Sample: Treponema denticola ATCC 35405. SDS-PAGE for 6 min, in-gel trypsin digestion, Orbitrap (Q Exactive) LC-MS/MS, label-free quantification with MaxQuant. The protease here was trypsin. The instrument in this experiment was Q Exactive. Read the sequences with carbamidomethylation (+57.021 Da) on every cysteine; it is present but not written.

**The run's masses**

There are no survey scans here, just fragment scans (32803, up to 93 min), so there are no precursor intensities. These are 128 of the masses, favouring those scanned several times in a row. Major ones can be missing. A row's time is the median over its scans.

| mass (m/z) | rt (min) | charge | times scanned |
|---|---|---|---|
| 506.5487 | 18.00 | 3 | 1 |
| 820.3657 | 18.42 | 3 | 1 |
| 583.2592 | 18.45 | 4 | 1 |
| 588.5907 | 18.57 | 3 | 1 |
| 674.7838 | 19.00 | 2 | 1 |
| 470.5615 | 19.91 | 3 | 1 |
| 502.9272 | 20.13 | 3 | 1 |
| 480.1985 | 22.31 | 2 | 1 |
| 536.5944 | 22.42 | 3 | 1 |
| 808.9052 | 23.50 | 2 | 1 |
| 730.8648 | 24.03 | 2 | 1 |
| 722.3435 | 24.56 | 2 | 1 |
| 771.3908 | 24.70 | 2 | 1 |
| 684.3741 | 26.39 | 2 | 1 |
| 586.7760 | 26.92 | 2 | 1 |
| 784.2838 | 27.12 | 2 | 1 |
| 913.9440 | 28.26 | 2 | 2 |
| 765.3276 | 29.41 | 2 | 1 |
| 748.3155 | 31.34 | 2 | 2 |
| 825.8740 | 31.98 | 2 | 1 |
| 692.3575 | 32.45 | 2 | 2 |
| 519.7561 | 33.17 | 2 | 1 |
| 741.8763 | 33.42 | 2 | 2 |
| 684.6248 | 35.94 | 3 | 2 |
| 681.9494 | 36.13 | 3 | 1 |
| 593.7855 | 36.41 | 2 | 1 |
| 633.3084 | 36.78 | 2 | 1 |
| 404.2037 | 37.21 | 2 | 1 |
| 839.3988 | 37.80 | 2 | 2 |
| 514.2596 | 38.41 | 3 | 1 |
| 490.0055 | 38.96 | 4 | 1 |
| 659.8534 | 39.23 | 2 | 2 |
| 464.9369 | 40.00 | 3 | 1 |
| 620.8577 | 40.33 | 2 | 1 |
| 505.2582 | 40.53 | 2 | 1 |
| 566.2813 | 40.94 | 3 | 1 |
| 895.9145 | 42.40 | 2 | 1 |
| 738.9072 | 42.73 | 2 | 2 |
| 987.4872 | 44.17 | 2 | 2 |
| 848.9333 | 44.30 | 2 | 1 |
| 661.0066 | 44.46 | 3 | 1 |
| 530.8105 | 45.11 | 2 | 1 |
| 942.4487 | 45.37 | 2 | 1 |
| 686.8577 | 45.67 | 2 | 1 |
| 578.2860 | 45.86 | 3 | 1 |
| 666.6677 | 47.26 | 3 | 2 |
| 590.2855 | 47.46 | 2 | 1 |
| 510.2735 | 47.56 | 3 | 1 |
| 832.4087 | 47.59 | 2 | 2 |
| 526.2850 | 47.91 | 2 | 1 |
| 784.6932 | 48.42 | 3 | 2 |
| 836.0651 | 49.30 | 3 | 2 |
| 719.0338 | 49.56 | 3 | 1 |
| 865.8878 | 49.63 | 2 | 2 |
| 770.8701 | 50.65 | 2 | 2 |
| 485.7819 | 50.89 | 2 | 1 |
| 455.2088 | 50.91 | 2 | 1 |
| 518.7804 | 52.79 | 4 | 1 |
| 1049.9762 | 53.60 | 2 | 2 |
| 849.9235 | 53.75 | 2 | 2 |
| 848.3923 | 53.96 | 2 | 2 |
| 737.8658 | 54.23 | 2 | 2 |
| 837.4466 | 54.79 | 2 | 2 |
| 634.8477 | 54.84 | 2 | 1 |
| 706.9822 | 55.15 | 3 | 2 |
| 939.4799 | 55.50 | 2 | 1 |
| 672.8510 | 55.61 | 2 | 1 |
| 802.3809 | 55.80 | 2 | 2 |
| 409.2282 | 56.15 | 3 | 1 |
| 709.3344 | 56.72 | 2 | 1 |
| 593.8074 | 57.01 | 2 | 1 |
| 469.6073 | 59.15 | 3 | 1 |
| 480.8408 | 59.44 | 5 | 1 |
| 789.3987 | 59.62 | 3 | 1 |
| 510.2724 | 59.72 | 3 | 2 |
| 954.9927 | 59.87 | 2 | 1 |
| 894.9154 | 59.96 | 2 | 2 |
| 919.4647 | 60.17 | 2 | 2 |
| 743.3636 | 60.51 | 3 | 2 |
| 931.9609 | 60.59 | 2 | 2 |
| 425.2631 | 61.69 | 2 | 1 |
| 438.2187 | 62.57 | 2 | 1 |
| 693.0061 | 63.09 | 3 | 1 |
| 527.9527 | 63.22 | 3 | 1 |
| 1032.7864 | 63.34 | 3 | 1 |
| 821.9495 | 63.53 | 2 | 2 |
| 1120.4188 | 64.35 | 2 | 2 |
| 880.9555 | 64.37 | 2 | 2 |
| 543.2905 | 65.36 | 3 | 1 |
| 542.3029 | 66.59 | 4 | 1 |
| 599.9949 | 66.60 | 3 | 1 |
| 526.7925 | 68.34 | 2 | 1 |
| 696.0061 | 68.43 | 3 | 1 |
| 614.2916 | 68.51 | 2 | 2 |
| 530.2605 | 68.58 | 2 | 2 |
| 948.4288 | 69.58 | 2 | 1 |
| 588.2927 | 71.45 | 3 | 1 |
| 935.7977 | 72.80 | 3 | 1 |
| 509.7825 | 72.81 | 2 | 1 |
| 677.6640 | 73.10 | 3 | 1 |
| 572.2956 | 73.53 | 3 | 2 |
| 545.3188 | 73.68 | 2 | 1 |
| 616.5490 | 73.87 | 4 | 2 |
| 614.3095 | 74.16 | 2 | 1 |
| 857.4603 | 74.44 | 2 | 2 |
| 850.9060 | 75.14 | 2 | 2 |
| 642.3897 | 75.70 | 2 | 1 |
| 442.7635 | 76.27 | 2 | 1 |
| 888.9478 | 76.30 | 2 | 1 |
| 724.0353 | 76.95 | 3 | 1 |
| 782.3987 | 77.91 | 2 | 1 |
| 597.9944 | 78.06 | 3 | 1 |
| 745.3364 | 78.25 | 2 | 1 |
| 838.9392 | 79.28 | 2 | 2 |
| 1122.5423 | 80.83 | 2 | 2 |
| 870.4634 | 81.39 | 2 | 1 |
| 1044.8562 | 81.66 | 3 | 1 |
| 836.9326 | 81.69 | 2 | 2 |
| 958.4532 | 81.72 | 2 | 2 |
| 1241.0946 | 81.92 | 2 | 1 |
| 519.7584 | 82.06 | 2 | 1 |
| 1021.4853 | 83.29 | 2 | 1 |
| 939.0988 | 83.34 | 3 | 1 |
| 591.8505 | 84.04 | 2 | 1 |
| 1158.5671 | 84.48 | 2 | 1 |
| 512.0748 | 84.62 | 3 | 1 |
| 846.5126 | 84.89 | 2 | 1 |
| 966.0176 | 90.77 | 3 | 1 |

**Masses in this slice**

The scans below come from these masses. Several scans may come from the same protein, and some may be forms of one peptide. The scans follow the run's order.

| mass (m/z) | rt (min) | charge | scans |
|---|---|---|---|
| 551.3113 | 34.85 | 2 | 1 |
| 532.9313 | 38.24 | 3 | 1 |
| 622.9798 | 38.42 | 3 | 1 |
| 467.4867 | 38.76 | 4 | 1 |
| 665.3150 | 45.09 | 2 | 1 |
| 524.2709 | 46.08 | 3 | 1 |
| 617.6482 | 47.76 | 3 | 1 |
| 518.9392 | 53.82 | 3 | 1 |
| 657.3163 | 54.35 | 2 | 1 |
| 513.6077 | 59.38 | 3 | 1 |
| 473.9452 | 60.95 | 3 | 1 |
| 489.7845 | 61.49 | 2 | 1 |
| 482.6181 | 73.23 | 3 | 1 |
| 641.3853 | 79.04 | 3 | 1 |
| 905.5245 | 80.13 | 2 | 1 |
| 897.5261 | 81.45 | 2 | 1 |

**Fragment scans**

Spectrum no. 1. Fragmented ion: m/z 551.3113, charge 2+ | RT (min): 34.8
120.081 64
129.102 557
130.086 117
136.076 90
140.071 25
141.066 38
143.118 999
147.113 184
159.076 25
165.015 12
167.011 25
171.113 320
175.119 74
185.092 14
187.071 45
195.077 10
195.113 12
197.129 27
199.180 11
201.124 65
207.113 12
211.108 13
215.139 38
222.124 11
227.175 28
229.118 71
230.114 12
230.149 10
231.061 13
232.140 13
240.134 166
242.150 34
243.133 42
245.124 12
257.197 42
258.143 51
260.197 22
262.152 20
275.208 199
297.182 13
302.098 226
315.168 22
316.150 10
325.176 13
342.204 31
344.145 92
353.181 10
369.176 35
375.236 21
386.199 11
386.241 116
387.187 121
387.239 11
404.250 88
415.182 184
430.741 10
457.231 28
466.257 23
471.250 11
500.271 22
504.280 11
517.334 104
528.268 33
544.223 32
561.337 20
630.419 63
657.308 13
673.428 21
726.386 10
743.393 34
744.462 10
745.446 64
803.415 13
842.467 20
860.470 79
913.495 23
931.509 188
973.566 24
Ranked matches:
#1 AVADDIIEKK [99%]
From: Pyruvate, phosphate dikinase (ppdK, Q73MK7)
Interpreted peaks: y1-18 (129.102); y1-17 (130.086); a2 (143.118); y1 (147.113); int AD-28 (159.076); b2 (171.113); int AD (187.071); int II-28 (199.180); int DI-28 (201.124); int IE-28 (215.139); int II (227.175); int DI (229.118); int EK-28 (230.149); int DD (231.061); int EK-18 (240.134); b3 (242.150); int IE (243.133); y2-18 (257.197); int EK (258.143); y2 (275.208); int ADD (302.098); int DII (342.204); int DDI (344.145); y3-18 (386.241); y3 (404.250); int ADDI (415.182); y7^2+ (430.741); int DDII (457.231); y8^2+ (466.257); y4 (517.334); y5 (630.419); y6 (745.446); y7-18 (842.467); y7 (860.470); y8-18 (913.495); y8 (931.509)

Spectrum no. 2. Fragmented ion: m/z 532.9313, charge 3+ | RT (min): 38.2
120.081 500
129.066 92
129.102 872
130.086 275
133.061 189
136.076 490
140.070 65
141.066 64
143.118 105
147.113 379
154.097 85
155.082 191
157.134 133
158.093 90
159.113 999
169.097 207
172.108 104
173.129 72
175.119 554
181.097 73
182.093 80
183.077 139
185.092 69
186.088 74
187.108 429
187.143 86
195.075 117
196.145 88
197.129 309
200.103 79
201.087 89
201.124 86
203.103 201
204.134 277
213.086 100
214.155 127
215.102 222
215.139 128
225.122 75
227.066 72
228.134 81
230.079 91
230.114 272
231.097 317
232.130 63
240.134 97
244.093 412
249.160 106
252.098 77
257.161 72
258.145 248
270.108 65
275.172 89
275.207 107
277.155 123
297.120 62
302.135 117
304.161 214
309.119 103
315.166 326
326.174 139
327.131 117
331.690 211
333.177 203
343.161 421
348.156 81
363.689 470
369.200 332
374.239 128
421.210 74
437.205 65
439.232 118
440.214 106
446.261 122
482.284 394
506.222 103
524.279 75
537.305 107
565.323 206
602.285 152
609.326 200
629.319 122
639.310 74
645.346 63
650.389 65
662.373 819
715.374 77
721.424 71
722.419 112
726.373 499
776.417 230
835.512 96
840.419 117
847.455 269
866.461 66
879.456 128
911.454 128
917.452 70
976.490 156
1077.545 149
Ranked matches:
#1 VDQLTEANPM(+15.99)LGHR [99%]
From: Pyruvate, phosphate dikinase (ppdK, Q73MK7)
Interpreted peaks: y1-17 (158.093); y1 (175.119); a2 (187.108); b2 (215.102); int TEA (302.135); y5^2+ (315.166); y6-64^2+ (331.690); b3 (343.161); y6^2+ (363.689); y3 (369.200); y4 (482.284); y5-64 (565.323); y5 (629.319); y6-64 (662.373); y6 (726.373); y7-64 (776.417); y7 (840.419); y8-64 (847.455); y8 (911.454); y10-64 (1077.545)
Another precursor seems to contribute: SVNDLYVQK [z=2] - y1 (147.113); y2 (275.172); y3 (374.239); y4 (537.305); y5 (650.389); y7 (879.456)

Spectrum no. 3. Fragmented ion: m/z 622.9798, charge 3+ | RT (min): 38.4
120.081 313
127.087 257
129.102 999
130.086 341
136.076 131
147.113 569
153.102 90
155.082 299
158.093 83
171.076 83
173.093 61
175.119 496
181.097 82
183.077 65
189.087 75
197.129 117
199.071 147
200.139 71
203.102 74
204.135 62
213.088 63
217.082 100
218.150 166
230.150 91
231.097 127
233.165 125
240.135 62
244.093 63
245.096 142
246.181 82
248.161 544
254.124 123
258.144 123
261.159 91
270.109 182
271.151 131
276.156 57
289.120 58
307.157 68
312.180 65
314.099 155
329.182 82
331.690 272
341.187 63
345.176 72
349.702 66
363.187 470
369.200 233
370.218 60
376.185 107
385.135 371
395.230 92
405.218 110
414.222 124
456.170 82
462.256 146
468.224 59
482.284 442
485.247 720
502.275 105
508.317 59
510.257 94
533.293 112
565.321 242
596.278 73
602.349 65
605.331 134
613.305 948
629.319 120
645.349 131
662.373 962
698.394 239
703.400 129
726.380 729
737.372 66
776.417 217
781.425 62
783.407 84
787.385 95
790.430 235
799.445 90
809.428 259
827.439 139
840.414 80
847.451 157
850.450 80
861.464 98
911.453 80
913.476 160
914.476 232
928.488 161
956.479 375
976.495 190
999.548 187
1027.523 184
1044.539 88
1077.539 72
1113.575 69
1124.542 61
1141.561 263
Compared with scan 2, this peptide measures about 270.15 Da heavier. The peaks in common include scan 2's y1, y3, y4, y5, y7 and y8. Shifted by that mass: scan 2's b2 to 485.247 (b4 here), b3 to 613.305 (b5 here).
Ranked matches:
#1 NRVDQLTEANPM(+15.99)LGHR [99%]
From: Pyruvate, phosphate dikinase (ppdK, Q73MK7)
Interpreted peaks: y1-17 (158.093); y1 (175.119); b2-17 (254.124); b2 (271.151); b5^2+ (307.157); y2 (312.180); y3 (369.200); b3 (370.218); b7-18^2+ (405.218); b7^2+ (414.222); b4-17 (468.224); y4 (482.284); b4 (485.247); y5-64 (565.321); b5-17 (596.278); b5 (613.305); y5 (629.319); y6-64 (662.373); y7-64 (776.417); a7 (799.445); b7-18 (809.428); b7 (827.439); y7 (840.414); y8-64 (847.451); y8 (911.453); a8 (928.488); b8 (956.479); y9-64 (976.495); b9 (1027.523); y10-64 (1077.539); b10-17 (1124.542); b10 (1141.561)

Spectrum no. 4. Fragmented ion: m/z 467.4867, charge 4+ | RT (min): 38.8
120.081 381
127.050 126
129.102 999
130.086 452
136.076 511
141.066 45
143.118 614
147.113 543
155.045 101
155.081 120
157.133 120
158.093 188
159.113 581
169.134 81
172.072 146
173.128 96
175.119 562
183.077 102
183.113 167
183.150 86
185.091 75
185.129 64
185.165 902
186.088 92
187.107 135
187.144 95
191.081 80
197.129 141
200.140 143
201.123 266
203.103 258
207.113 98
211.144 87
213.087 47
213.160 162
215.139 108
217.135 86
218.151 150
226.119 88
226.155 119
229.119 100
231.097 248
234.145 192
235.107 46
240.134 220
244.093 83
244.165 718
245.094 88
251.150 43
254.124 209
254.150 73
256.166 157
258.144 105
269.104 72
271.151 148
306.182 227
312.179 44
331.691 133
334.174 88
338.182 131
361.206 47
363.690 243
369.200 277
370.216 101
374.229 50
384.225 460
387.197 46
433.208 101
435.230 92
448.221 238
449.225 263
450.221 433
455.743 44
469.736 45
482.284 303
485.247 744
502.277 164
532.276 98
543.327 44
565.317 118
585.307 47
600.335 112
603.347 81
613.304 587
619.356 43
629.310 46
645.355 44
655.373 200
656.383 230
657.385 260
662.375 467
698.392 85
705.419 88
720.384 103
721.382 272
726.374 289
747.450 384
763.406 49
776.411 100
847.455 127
The same neutral mass as scan 3, at another charge and at about the same time. Shared peaks include that scan's b2, b3, b4, b5, y1, y2, y3 and y4.
Ranked matches:
#1 NRVDQLTEANPM(+15.99)LGHR [99%]
From: Pyruvate, phosphate dikinase (ppdK, Q73MK7)
Interpreted peaks: y1-17 (158.093); y1 (175.119); b2-17 (254.124); b2 (271.151); y2 (312.179); y6-64^2+ (331.691); y6^2+ (363.690); y3 (369.200); b3 (370.216); b8-18^2+ (469.736); y4 (482.284); b4 (485.247); y5-64 (565.317); a5 (585.307); b5 (613.304); y6-64 (662.375); y6 (726.374); y7-64 (776.411); y8-64 (847.455)

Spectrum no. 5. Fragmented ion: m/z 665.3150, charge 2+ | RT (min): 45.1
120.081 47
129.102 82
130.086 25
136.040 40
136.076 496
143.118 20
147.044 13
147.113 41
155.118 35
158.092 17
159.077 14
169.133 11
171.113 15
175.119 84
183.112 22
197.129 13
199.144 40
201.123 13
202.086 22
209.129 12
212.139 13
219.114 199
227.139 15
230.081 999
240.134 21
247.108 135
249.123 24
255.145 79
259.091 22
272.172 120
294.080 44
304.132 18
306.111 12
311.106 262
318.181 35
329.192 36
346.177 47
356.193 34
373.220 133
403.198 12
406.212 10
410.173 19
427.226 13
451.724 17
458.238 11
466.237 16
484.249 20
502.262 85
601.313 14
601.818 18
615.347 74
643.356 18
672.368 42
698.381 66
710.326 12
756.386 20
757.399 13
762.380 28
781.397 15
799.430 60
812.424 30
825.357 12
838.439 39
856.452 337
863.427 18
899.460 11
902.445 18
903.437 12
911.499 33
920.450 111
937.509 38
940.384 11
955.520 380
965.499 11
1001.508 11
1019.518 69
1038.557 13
Ranked matches:
#1 YM(+15.99)VGTM(+15.99)IETPR [99%]
From: Pyruvate, phosphate dikinase (ppdK, Q73MK7)
Interpreted peaks: imm. Y (136.076); y1-17 (158.092); y1 (175.119); b2-64 (247.108); y2-17 (255.145); y2 (272.172); int M(+15.99)VG (304.132); int GTM(+15.99) (306.111); b2 (311.106); b3-64 (346.177); y3-17 (356.193); y3 (373.220); b4-64 (403.198); b3 (410.173); y8-18^2+ (451.724); y4-18 (484.249); y4 (502.262); y5 (615.347); y6-64 (698.381); y6 (762.380); y7-64 (799.430); y8-64 (856.452); y7 (863.427); y8-18 (902.445); y8 (920.450); y9-64 (955.520); y9-18 (1001.508); y9 (1019.518)

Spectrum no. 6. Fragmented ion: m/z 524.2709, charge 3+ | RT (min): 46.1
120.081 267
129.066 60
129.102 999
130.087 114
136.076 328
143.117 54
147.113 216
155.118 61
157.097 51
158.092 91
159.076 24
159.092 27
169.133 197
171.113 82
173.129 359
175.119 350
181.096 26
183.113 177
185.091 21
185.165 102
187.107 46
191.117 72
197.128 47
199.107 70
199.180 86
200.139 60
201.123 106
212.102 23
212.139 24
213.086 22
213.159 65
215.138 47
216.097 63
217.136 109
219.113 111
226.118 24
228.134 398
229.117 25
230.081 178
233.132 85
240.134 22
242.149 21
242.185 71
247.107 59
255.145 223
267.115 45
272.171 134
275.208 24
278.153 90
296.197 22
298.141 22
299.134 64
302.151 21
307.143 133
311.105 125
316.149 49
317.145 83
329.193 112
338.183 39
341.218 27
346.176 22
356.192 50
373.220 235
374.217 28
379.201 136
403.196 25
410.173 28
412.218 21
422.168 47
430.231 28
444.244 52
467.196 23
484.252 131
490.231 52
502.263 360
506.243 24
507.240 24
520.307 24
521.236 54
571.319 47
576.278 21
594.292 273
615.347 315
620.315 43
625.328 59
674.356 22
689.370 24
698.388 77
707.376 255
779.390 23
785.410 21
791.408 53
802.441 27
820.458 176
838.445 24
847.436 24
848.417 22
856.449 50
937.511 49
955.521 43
Relative to scan 5, this peptide measures about 241.18 Da heavier. Recurring here: scan 5's y1, y2, y3, y4 and y5.
Ranked matches:
#1 LKYM(+15.99)VGTM(+15.99)IETPR [99%]
From: Pyruvate, phosphate dikinase (ppdK, Q73MK7)
Interpreted peaks: imm. Y (136.076); y1-17 (158.092); y1 (175.119); b2 (242.185); y2-17 (255.145); y2 (272.171); b6-17^2+ (346.176); y3-17 (356.192); y3 (373.220); int YM(+15.99)V (410.173); int YM(+15.99)VG (467.196); y4-18 (484.252); y4 (502.263); y5 (615.347); y6-64 (698.388); b7-18 (791.408); y8-64 (856.449); y9-64 (955.521)

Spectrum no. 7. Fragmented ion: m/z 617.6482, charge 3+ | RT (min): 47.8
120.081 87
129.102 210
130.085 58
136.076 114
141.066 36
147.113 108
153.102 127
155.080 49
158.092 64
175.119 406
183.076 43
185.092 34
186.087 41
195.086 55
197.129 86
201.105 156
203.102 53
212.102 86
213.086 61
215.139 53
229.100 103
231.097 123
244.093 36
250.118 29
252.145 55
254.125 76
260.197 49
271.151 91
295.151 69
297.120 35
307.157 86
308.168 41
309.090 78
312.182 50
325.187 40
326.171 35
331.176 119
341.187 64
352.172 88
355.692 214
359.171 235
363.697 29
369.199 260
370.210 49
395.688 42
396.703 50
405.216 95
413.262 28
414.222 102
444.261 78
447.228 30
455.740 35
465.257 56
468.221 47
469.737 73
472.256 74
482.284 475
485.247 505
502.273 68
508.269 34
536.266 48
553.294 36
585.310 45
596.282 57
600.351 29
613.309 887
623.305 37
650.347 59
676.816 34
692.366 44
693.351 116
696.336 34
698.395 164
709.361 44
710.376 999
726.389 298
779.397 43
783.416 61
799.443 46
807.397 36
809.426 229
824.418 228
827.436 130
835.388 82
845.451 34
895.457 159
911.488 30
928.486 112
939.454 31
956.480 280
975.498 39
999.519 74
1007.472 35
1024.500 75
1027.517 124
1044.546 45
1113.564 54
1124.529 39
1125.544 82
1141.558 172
Relative to scan 3, this peptide measures about 15.99 Da lighter. Recurring here: that scan's b7^2+, b8, b9, b10, y1, y2, y3 and y4. Moved by the same mass: that scan's y7 to 824.418, y8 to 895.457.
Ranked matches:
#1 NRVDQLTEANPMLGHR [99%]
From: Pyruvate, phosphate dikinase (ppdK, Q73MK7)
Interpreted peaks: y1-17 (158.092); y1 (175.119); int AN (186.087); int GH (195.086); int LT-18 (197.129); int PM-28 (201.105); int TE-28 (203.102); int NP (212.102); int TE-18 (213.086); int LT (215.139); int PM (229.100); int TE (231.097); int DQ (244.093); b2-17 (254.125); b2 (271.151); y2-17 (295.151); b5^2+ (307.157); y2 (312.182); y3-17 (352.172); y6^2+ (355.692); b6^2+ (363.697); y3 (369.199); b7-18^2+ (405.216); b7^2+ (414.222); y4-17 (465.257); b4-17 (468.221); b8-18^2+ (469.737); y4 (482.284); b4 (485.247); int PMLGH (536.266); a5 (585.310); b5-17 (596.282); b5 (613.309); b12-17^2+ (676.816); y6-17 (693.351); a6 (698.395); b6-17 (709.361); y6 (710.376); b6 (726.389); a7 (799.443); y7-17 (807.397); b7-18 (809.426); y7 (824.418); b7 (827.436); y8 (895.457); a8 (928.486); b8-17 (939.454); b8 (956.480); a9 (999.519); y9-17 (1007.472); y9 (1024.500); b9 (1027.517); a10 (1113.564); b10-17 (1124.529); y10 (1125.544); b10 (1141.558)

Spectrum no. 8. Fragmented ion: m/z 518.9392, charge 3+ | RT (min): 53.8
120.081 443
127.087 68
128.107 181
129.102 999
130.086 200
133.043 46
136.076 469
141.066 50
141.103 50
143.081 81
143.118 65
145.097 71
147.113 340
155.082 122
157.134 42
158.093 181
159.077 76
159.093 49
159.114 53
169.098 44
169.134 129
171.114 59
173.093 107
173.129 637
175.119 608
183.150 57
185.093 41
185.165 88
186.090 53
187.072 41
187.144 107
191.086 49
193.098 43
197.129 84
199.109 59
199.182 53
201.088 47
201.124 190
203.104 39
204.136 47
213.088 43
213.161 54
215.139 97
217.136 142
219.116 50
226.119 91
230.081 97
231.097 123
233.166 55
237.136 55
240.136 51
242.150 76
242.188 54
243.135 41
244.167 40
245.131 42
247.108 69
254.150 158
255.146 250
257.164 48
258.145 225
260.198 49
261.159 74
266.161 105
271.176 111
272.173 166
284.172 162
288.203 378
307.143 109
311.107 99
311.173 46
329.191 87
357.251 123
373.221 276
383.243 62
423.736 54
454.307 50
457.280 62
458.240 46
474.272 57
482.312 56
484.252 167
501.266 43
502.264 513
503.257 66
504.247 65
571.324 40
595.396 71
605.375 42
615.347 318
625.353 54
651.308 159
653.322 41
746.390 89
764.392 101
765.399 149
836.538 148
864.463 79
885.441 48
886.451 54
Relative to scan 6, this peptide measures about 16.00 Da lighter. Recurring here: scan 6's b2, y1, y2, y3, y4 and y5.
Ranked matches:
#1 LKYM(+15.99)VGTMIETPR [95%]
From: Pyruvate, phosphate dikinase (ppdK, Q73MK7)
Interpreted peaks: imm. Y (136.076); y1-17 (158.093); y1 (175.119); b2 (242.188); y2-17 (255.146); y2 (272.173); y3 (373.221); y4-18 (484.252); y4 (502.264); y5 (615.347); y6 (746.390); y8-18 (886.451)
Another precursor seems to contribute: SLGALIVVHK [z=2] - y1 (147.113); b2 (201.124); b3 (258.145); y2 (284.172); y3 (383.243); y4 (482.312); y5 (595.396); y8 (836.538)

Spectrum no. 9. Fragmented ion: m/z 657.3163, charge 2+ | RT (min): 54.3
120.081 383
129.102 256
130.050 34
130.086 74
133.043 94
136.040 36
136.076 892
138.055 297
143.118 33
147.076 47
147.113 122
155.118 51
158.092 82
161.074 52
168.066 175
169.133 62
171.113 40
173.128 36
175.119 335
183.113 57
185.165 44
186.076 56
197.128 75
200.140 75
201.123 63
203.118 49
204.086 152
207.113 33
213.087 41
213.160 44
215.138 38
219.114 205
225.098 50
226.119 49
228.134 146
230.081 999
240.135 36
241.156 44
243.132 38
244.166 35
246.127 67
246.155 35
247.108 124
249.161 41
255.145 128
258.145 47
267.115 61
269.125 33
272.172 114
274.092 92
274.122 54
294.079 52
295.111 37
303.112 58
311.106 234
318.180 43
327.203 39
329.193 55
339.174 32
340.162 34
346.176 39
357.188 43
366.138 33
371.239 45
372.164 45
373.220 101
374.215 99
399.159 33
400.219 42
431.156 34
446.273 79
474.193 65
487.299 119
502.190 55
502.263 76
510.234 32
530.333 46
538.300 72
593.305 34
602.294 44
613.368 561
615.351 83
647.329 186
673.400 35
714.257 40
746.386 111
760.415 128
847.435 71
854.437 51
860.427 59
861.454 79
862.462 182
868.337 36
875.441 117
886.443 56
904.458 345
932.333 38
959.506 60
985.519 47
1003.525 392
Against scan 5, the neutral mass is about 16.00 Da lighter. Recurring here: scan 5's b2, y1, y2, y3, y4 and y5. Shifted by that mass: scan 5's y6 to 746.386, y7 to 847.435, y8 to 904.458, y9 to 1003.525.
Ranked matches:
#1 YM(+15.99)VGTMIETPR [99%]
From: Pyruvate, phosphate dikinase (ppdK, Q73MK7)
Interpreted peaks: imm. Y (136.076); y1-17 (158.092); y1 (175.119); int VGT-18 (240.135); b2-64 (247.108); y2-17 (255.145); int VGT (258.145); y2 (272.172); b2 (311.106); b3-64 (346.176); y3 (373.220); y4 (502.263); y5 (615.351); y6 (746.386); y7 (847.435); y8-18 (886.443); y8 (904.458); y9-18 (985.519); y9 (1003.525)

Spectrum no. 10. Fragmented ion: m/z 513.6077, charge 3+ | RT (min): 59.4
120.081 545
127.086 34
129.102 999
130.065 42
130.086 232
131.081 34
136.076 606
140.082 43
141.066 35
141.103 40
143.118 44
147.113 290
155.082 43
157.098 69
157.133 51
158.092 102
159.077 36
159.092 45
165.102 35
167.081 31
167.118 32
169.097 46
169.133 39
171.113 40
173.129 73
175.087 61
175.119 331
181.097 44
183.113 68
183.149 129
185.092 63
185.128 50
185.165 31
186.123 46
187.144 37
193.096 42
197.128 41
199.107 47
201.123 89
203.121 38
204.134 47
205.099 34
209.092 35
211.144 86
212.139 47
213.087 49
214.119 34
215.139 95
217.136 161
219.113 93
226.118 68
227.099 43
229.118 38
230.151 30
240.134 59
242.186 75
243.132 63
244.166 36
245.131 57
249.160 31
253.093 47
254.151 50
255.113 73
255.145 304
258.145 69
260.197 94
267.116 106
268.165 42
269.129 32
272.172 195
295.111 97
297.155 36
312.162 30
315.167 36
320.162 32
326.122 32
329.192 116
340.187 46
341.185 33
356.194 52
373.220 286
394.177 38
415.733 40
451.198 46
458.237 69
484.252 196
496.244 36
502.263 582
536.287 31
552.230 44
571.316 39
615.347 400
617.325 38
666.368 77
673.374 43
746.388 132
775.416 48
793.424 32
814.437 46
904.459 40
Against scan 8, this peptide measures about 15.99 Da lighter. Recurring here: that scan's b2, y1, y2, y3, y4, y5 and y6.
Ranked matches:
#1 LKYMVGTMIETPR [99%]
From: Pyruvate, phosphate dikinase (ppdK, Q73MK7)
Interpreted peaks: imm. Y (136.076); y1-17 (158.092); y1 (175.119); int VGT-18 (240.134); b2 (242.186); y2-17 (255.145); int VGT (258.145); y2 (272.172); y3-17 (356.194); y3 (373.220); int YMV (394.177); int YMVG (451.198); y4-18 (484.252); y4 (502.263); b4 (536.287); y5 (615.347); y6 (746.388); b7-18 (775.416); b7 (793.424); y8 (904.459)

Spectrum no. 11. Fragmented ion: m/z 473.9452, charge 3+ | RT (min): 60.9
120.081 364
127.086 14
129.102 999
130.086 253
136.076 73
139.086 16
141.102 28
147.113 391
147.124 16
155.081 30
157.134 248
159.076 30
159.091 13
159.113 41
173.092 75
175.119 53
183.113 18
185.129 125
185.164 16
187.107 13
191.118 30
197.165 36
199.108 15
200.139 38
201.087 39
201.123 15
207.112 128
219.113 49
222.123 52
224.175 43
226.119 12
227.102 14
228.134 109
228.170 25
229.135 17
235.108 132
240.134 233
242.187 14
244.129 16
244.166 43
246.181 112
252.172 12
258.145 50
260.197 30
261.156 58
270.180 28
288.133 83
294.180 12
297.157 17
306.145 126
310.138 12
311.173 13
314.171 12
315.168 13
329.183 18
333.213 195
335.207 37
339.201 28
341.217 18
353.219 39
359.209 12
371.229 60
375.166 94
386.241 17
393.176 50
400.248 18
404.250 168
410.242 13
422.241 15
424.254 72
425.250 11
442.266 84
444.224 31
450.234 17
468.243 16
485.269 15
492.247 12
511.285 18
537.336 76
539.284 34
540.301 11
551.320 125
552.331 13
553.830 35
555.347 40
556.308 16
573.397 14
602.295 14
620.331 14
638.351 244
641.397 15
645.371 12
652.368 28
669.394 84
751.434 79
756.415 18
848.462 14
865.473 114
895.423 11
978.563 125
Ranked matches:
#1 LAEKLNISFASVK [99%]
From: Pyruvate, phosphate dikinase (ppdK, Q73MK7)
Interpreted peaks: imm. F (120.081); y1-18 (129.102); y1-17 (130.086); y1 (147.113); a2 (157.134); int AS (159.076); int SV-28 (159.113); int AE-28 (173.092); int IS-18 (183.113); b2 (185.129); int SV (187.107); int FA-28 (191.118); int LN-28 (200.139); int AE (201.087); int IS (201.123); int SF-28 (207.112); int FA (219.113); int LN (228.134); y2-18 (228.170); int SF (235.108); int EK-18 (240.134); int KL (242.187); y2 (246.181); int EK (258.145); int SFA-18 (288.133); int NIS-18 (297.157); int SFA (306.145); int AEK-18 (311.173); b3 (314.171); int NIS (315.168); int AEK (329.183); y3 (333.213); int LNI (341.217); int EKL-18 (353.219); int EKL (371.229); y4-18 (386.241); int SFAS (393.176); y4 (404.250); b4-18 (424.254); b4 (442.266); int EKLN (485.269); b5-18 (537.336); y5 (551.320); y10^2+ (553.830); b5 (555.347); y6 (638.351); a6 (641.397); b6-17 (652.368); b6 (669.394); y7 (751.434); y8 (865.473); y9 (978.563)

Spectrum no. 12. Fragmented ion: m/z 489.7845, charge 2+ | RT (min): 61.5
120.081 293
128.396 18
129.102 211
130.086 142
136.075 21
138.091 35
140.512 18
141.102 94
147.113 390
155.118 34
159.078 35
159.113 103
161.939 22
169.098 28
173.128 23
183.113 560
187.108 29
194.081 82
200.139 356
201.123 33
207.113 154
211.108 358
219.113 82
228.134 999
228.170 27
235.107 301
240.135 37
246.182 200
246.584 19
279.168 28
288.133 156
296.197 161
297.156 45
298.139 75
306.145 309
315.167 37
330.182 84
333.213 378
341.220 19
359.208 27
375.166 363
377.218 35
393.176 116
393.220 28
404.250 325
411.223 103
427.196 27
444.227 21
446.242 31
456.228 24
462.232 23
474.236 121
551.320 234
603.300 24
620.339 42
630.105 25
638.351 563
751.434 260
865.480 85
Against scan 11, the neutral mass is about 441.26 Da lighter. Recurring here: that scan's y1, y2, y3, y4, y5, y6, y7 and y8. Moved by the same mass: that scan's b6 to 228.134 (b2 here).
Ranked matches:
#1 LNISFASVK [99%]
From: Pyruvate, phosphate dikinase (ppdK, Q73MK7)
Interpreted peaks: imm. F (120.081); y1-18 (129.102); y1-17 (130.086); y1 (147.113); int AS (159.078); int SV-28 (159.113); int SV-18 (169.098); int IS-28 (173.128); int IS-18 (183.113); int SV (187.108); a2 (200.139); int IS (201.123); int SF-28 (207.113); b2-17 (211.108); int FA (219.113); b2 (228.134); y2-18 (228.170); int SF (235.107); y2 (246.182); int SFA-18 (288.133); int NIS-18 (297.156); int SFA (306.145); int NIS (315.167); y3 (333.213); b3 (341.220); int SFAS (393.176); y4 (404.250); b4-17 (411.223); int NISF (462.232); y5 (551.320); y6-18 (620.339); y6 (638.351); y7 (751.434); y8 (865.480)

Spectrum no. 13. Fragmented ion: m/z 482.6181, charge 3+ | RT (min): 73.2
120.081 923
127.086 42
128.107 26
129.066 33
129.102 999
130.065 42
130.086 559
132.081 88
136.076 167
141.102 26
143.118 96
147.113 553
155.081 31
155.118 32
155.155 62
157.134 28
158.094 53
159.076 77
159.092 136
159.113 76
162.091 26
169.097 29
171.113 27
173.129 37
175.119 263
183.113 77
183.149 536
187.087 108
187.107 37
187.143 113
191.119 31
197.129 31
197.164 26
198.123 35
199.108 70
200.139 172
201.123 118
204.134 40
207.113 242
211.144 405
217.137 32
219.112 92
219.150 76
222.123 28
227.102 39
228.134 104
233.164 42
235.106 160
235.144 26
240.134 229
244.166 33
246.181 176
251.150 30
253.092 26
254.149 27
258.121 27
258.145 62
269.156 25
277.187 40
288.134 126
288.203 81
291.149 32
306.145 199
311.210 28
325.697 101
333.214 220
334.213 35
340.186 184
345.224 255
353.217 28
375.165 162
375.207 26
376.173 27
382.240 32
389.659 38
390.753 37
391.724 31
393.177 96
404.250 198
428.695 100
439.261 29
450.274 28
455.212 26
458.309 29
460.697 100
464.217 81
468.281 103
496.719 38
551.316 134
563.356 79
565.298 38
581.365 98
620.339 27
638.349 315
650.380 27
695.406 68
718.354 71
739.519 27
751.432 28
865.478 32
Compared with scan 11, the neutral mass is about 26.02 Da heavier. Recurring here: that scan's y1, y2, y3, y4, y5, y6, y7 and y8. Moved by the same mass: scan 11's b2 to 211.144, b3 to 340.186, b4 to 468.281, b5 to 581.365, b6 to 695.406.
Ranked matches:
#1 (+26.02)-LAEKLNISFASVK [90%]
From: Pyruvate, phosphate dikinase (ppdK, Q73MK7)
Interpreted peaks: imm. F (120.081); y1-18 (129.102); y1-17 (130.086); y1 (147.113); int AS (159.076); int SV-28 (159.113); int SV-18 (169.097); int IS-28 (173.129); int IS-18 (183.113); a2 (183.149); int SV (187.107); int FA-28 (191.119); int LN-28 (200.139); int IS (201.123); int SF-28 (207.113); b2 (211.144); int FA (219.112); int LN (228.134); int SF (235.106); int EK-18 (240.134); y2 (246.181); int EK (258.145); int SFA-18 (288.134); int SFA (306.145); y3 (333.214); b3 (340.186); int SFAS (393.177); y4 (404.250); b8-18^2+ (439.261); b4-18 (450.274); b4 (468.281); y5 (551.316); b5-18 (563.356); b5 (581.365); y6-18 (620.339); y6 (638.349); b6 (695.406); y7 (751.432); y8 (865.478)

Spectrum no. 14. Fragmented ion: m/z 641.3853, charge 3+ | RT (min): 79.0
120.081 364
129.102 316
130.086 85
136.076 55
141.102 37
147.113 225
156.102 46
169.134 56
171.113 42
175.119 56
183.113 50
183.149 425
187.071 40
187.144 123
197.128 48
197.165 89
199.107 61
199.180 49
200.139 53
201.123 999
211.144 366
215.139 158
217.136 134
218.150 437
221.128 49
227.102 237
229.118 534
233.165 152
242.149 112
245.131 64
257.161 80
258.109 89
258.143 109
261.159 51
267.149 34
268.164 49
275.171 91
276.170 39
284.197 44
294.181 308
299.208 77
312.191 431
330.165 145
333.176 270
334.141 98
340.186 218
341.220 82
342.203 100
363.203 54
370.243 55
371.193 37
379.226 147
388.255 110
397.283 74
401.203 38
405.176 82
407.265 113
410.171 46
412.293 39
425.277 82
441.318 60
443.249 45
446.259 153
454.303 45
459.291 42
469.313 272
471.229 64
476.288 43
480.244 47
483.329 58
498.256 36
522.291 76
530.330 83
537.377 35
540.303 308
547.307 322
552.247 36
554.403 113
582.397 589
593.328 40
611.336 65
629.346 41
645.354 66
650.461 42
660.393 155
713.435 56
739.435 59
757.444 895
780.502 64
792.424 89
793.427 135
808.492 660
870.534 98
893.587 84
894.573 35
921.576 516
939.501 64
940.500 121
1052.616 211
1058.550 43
Ranked matches:
#1 KGIAVLPEIMIPLTIDAK [99%]
From: Pyruvate, phosphate dikinase (ppdK, Q73MK7)
Interpreted peaks: y1-18 (129.102); y1-17 (130.086); b3-18^2+ (141.102); y1 (147.113); int GI (171.113); int LP-28 (183.149); int DA (187.071); int LT-28 (187.144); int LT-18 (197.128); int PE-28 (199.107); y2-18 (200.139); y2-17 (201.123); int LP (211.144); int LT (215.139); int IM-28 (217.136); y2 (218.150); int PE (227.102); int ID (229.118); int GIA (242.149); int IM (245.131); int IAV (284.197); int PLT-18 (294.181); b3 (299.208); int PLT (312.191); int TID (330.165); y3 (333.176); int LPE (340.186); int GIAV (341.220); b4 (370.243); y7^2+ (379.226); int IAVL (397.283); int TIDA (401.203); int IPLT (425.277); a5 (441.318); int LTID (443.249); y4 (446.259); b5 (469.313); int PEIM (471.229); int PLTID (540.303); y5 (547.307); a6 (554.403); b6 (582.397); int PLTIDA (611.336); y6 (660.393); y7-18 (739.435); y7 (757.444); a8 (780.502); b8 (808.492); y8 (870.534); a9 (893.587); b9 (921.576); b10 (1052.616)

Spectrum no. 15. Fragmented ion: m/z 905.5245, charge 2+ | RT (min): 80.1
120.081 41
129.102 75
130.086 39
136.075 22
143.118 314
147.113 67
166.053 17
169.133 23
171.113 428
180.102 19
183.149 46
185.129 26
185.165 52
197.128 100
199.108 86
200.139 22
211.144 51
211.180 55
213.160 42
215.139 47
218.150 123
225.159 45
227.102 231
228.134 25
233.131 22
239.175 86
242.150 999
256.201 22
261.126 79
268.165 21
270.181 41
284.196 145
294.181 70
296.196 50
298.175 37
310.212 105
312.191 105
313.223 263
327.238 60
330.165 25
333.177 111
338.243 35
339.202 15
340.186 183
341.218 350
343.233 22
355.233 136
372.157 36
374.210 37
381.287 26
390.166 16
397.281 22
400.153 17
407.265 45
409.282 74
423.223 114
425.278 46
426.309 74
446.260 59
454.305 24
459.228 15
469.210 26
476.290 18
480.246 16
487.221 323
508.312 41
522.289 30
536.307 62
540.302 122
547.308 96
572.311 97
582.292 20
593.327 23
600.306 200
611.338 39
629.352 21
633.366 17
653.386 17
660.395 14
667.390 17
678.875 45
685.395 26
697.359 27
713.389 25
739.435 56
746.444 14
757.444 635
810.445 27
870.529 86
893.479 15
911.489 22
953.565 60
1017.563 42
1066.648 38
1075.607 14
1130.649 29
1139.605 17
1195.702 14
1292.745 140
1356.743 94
Compared with scan 14, the neutral mass is about 112.10 Da lighter. The peaks in common include that scan's y1, y2, y3, y4, y5, y6, y7 and y8.
Ranked matches:
#1 GIAVLPEIM(+15.99)IPLTIDAK [99%]
From: Pyruvate, phosphate dikinase (ppdK, Q73MK7)
Interpreted peaks: y1-18 (129.102); y1-17 (130.086); a2 (143.118); y1 (147.113); b2 (171.113); int LP-28 (183.149); int IA (185.129); int VL-28 (185.165); int LT-18 (197.128); int PE-28 (199.108); y2-18 (200.139); int LP (211.144); int VL (213.160); int LT (215.139); y2 (218.150); int PE (227.102); int IM(+15.99)-28 (233.131); b3 (242.150); int IM(+15.99) (261.126); int IAV (284.196); int PLT-18 (294.181); int VLP (310.212); int PLT (312.191); a4 (313.223); int TID (330.165); y3 (333.177); int LPE (340.186); b4 (341.218); int EIM(+15.99)-18 (372.157); int IM(+15.99)I (374.210); int EIM(+15.99) (390.166); int IAVL (397.281); int IPLT (425.278); a5 (426.309); y4 (446.260); b5 (454.305); int PEIM(+15.99) (487.221); int PLTID (540.302); y5 (547.308); int PEIM(+15.99)I (600.306); int PLTIDA (611.338); y6 (660.395); y12^2+ (678.875); int PEIM(+15.99)IP (697.359); y7-18 (739.435); y7 (757.444); y8 (870.529); y9-64 (953.565); y9 (1017.563); y10-64 (1066.648); y10 (1130.649); y12-64 (1292.745); y12 (1356.743)

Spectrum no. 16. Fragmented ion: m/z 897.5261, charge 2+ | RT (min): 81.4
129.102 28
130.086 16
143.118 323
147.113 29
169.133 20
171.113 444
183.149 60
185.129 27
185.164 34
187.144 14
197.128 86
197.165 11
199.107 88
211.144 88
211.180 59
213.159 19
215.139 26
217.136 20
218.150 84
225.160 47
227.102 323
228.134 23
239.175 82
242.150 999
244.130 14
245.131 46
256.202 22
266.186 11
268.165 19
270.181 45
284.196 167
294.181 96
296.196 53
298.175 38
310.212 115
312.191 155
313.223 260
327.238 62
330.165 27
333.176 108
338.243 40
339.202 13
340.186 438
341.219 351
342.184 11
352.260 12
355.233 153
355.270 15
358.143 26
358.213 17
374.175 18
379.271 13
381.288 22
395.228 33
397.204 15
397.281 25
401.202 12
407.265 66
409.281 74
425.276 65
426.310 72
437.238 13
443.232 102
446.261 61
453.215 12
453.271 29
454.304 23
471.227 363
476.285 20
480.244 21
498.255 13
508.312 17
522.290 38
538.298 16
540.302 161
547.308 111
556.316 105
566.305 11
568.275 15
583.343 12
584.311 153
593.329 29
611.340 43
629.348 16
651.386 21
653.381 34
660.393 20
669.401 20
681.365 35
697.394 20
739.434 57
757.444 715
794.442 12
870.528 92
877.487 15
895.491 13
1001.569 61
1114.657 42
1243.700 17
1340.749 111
Relative to scan 15, this peptide measures about 16.00 Da lighter. Recurring here: scan 15's y1, y2, y3, y4, y5, y6, y7 and y8. Moved by the same mass: scan 15's y9 to 1001.569, y10 to 1114.657, y12 to 1340.749.
Ranked matches:
#1 GIAVLPEIMIPLTIDAK [99%]
From: Pyruvate, phosphate dikinase (ppdK, Q73MK7)
Interpreted peaks: y1-18 (129.102); y1-17 (130.086); a2 (143.118); y1 (147.113); b2 (171.113); int LP-28 (183.149); int IA (185.129); int VL-28 (185.164); int LT-28 (187.144); int LT-18 (197.128); int PE-28 (199.107); int LP (211.144); int VL (213.159); int LT (215.139); int IM-28 (217.136); y2 (218.150); int PE (227.102); b3 (242.150); int IM (245.131); int IAV (284.196); int PLT-18 (294.181); int VLP (310.212); int PLT (312.191); a4 (313.223); int TID (330.165); y3 (333.176); int LPE (340.186); b4 (341.219); int MIP (342.184); int IMI (358.213); int EIM (374.175); int IAVL (397.281); int TIDA (401.202); int IPLT (425.276); a5 (426.310); y4 (446.261); int LPEI (453.271); b5 (454.304); int PEIM (471.227); int PLTID (540.302); y5 (547.308); int PEIMI (584.311); int PLTIDA (611.340); y6 (660.393); int PEIMIP (681.365); y7-18 (739.434); y7 (757.444); y8 (870.528); y9 (1001.569); y10 (1114.657); y11 (1243.700); y12 (1340.749)

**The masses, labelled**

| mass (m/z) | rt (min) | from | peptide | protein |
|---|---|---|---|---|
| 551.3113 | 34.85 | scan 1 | AVADDIIEKK | ppdK |
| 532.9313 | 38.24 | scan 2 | VDQLTEANPM(+15.99)LGHR | ppdK |
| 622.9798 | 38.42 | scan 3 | NRVDQLTEANPM(+15.99)LGHR | ppdK |
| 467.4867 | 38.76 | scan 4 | NRVDQLTEANPM(+15.99)LGHR | ppdK |
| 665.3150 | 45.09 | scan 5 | YM(+15.99)VGTM(+15.99)IETPR | ppdK |
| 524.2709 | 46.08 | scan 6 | LKYM(+15.99)VGTM(+15.99)IETPR | ppdK |
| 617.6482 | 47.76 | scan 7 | NRVDQLTEANPMLGHR | ppdK |
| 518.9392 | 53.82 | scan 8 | LKYM(+15.99)VGTMIETPR | ppdK |
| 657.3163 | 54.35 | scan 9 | YM(+15.99)VGTMIETPR | ppdK |
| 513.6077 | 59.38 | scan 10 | LKYMVGTMIETPR | ppdK |
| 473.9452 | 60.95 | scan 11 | LAEKLNISFASVK | ppdK |
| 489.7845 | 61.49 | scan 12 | LNISFASVK | ppdK |
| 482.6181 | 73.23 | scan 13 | (+26.02)-LAEKLNISFASVK | ppdK |
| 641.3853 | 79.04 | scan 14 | KGIAVLPEIMIPLTIDAK | ppdK |
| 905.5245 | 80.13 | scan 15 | GIAVLPEIM(+15.99)IPLTIDAK | ppdK |
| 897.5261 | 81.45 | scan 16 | GIAVLPEIMIPLTIDAK | ppdK |

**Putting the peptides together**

- Scans 1, 2, 3, 4, 5, 6, 7, 8, 9, 10, 11, 12, 13, 14, 15 and 16: 9 peptides of Pyruvate, phosphate dikinase (ppdK, Q73MK7). These scans cover residues 655-683, 712-729, 740-749 and 755-767 of its 933 residues.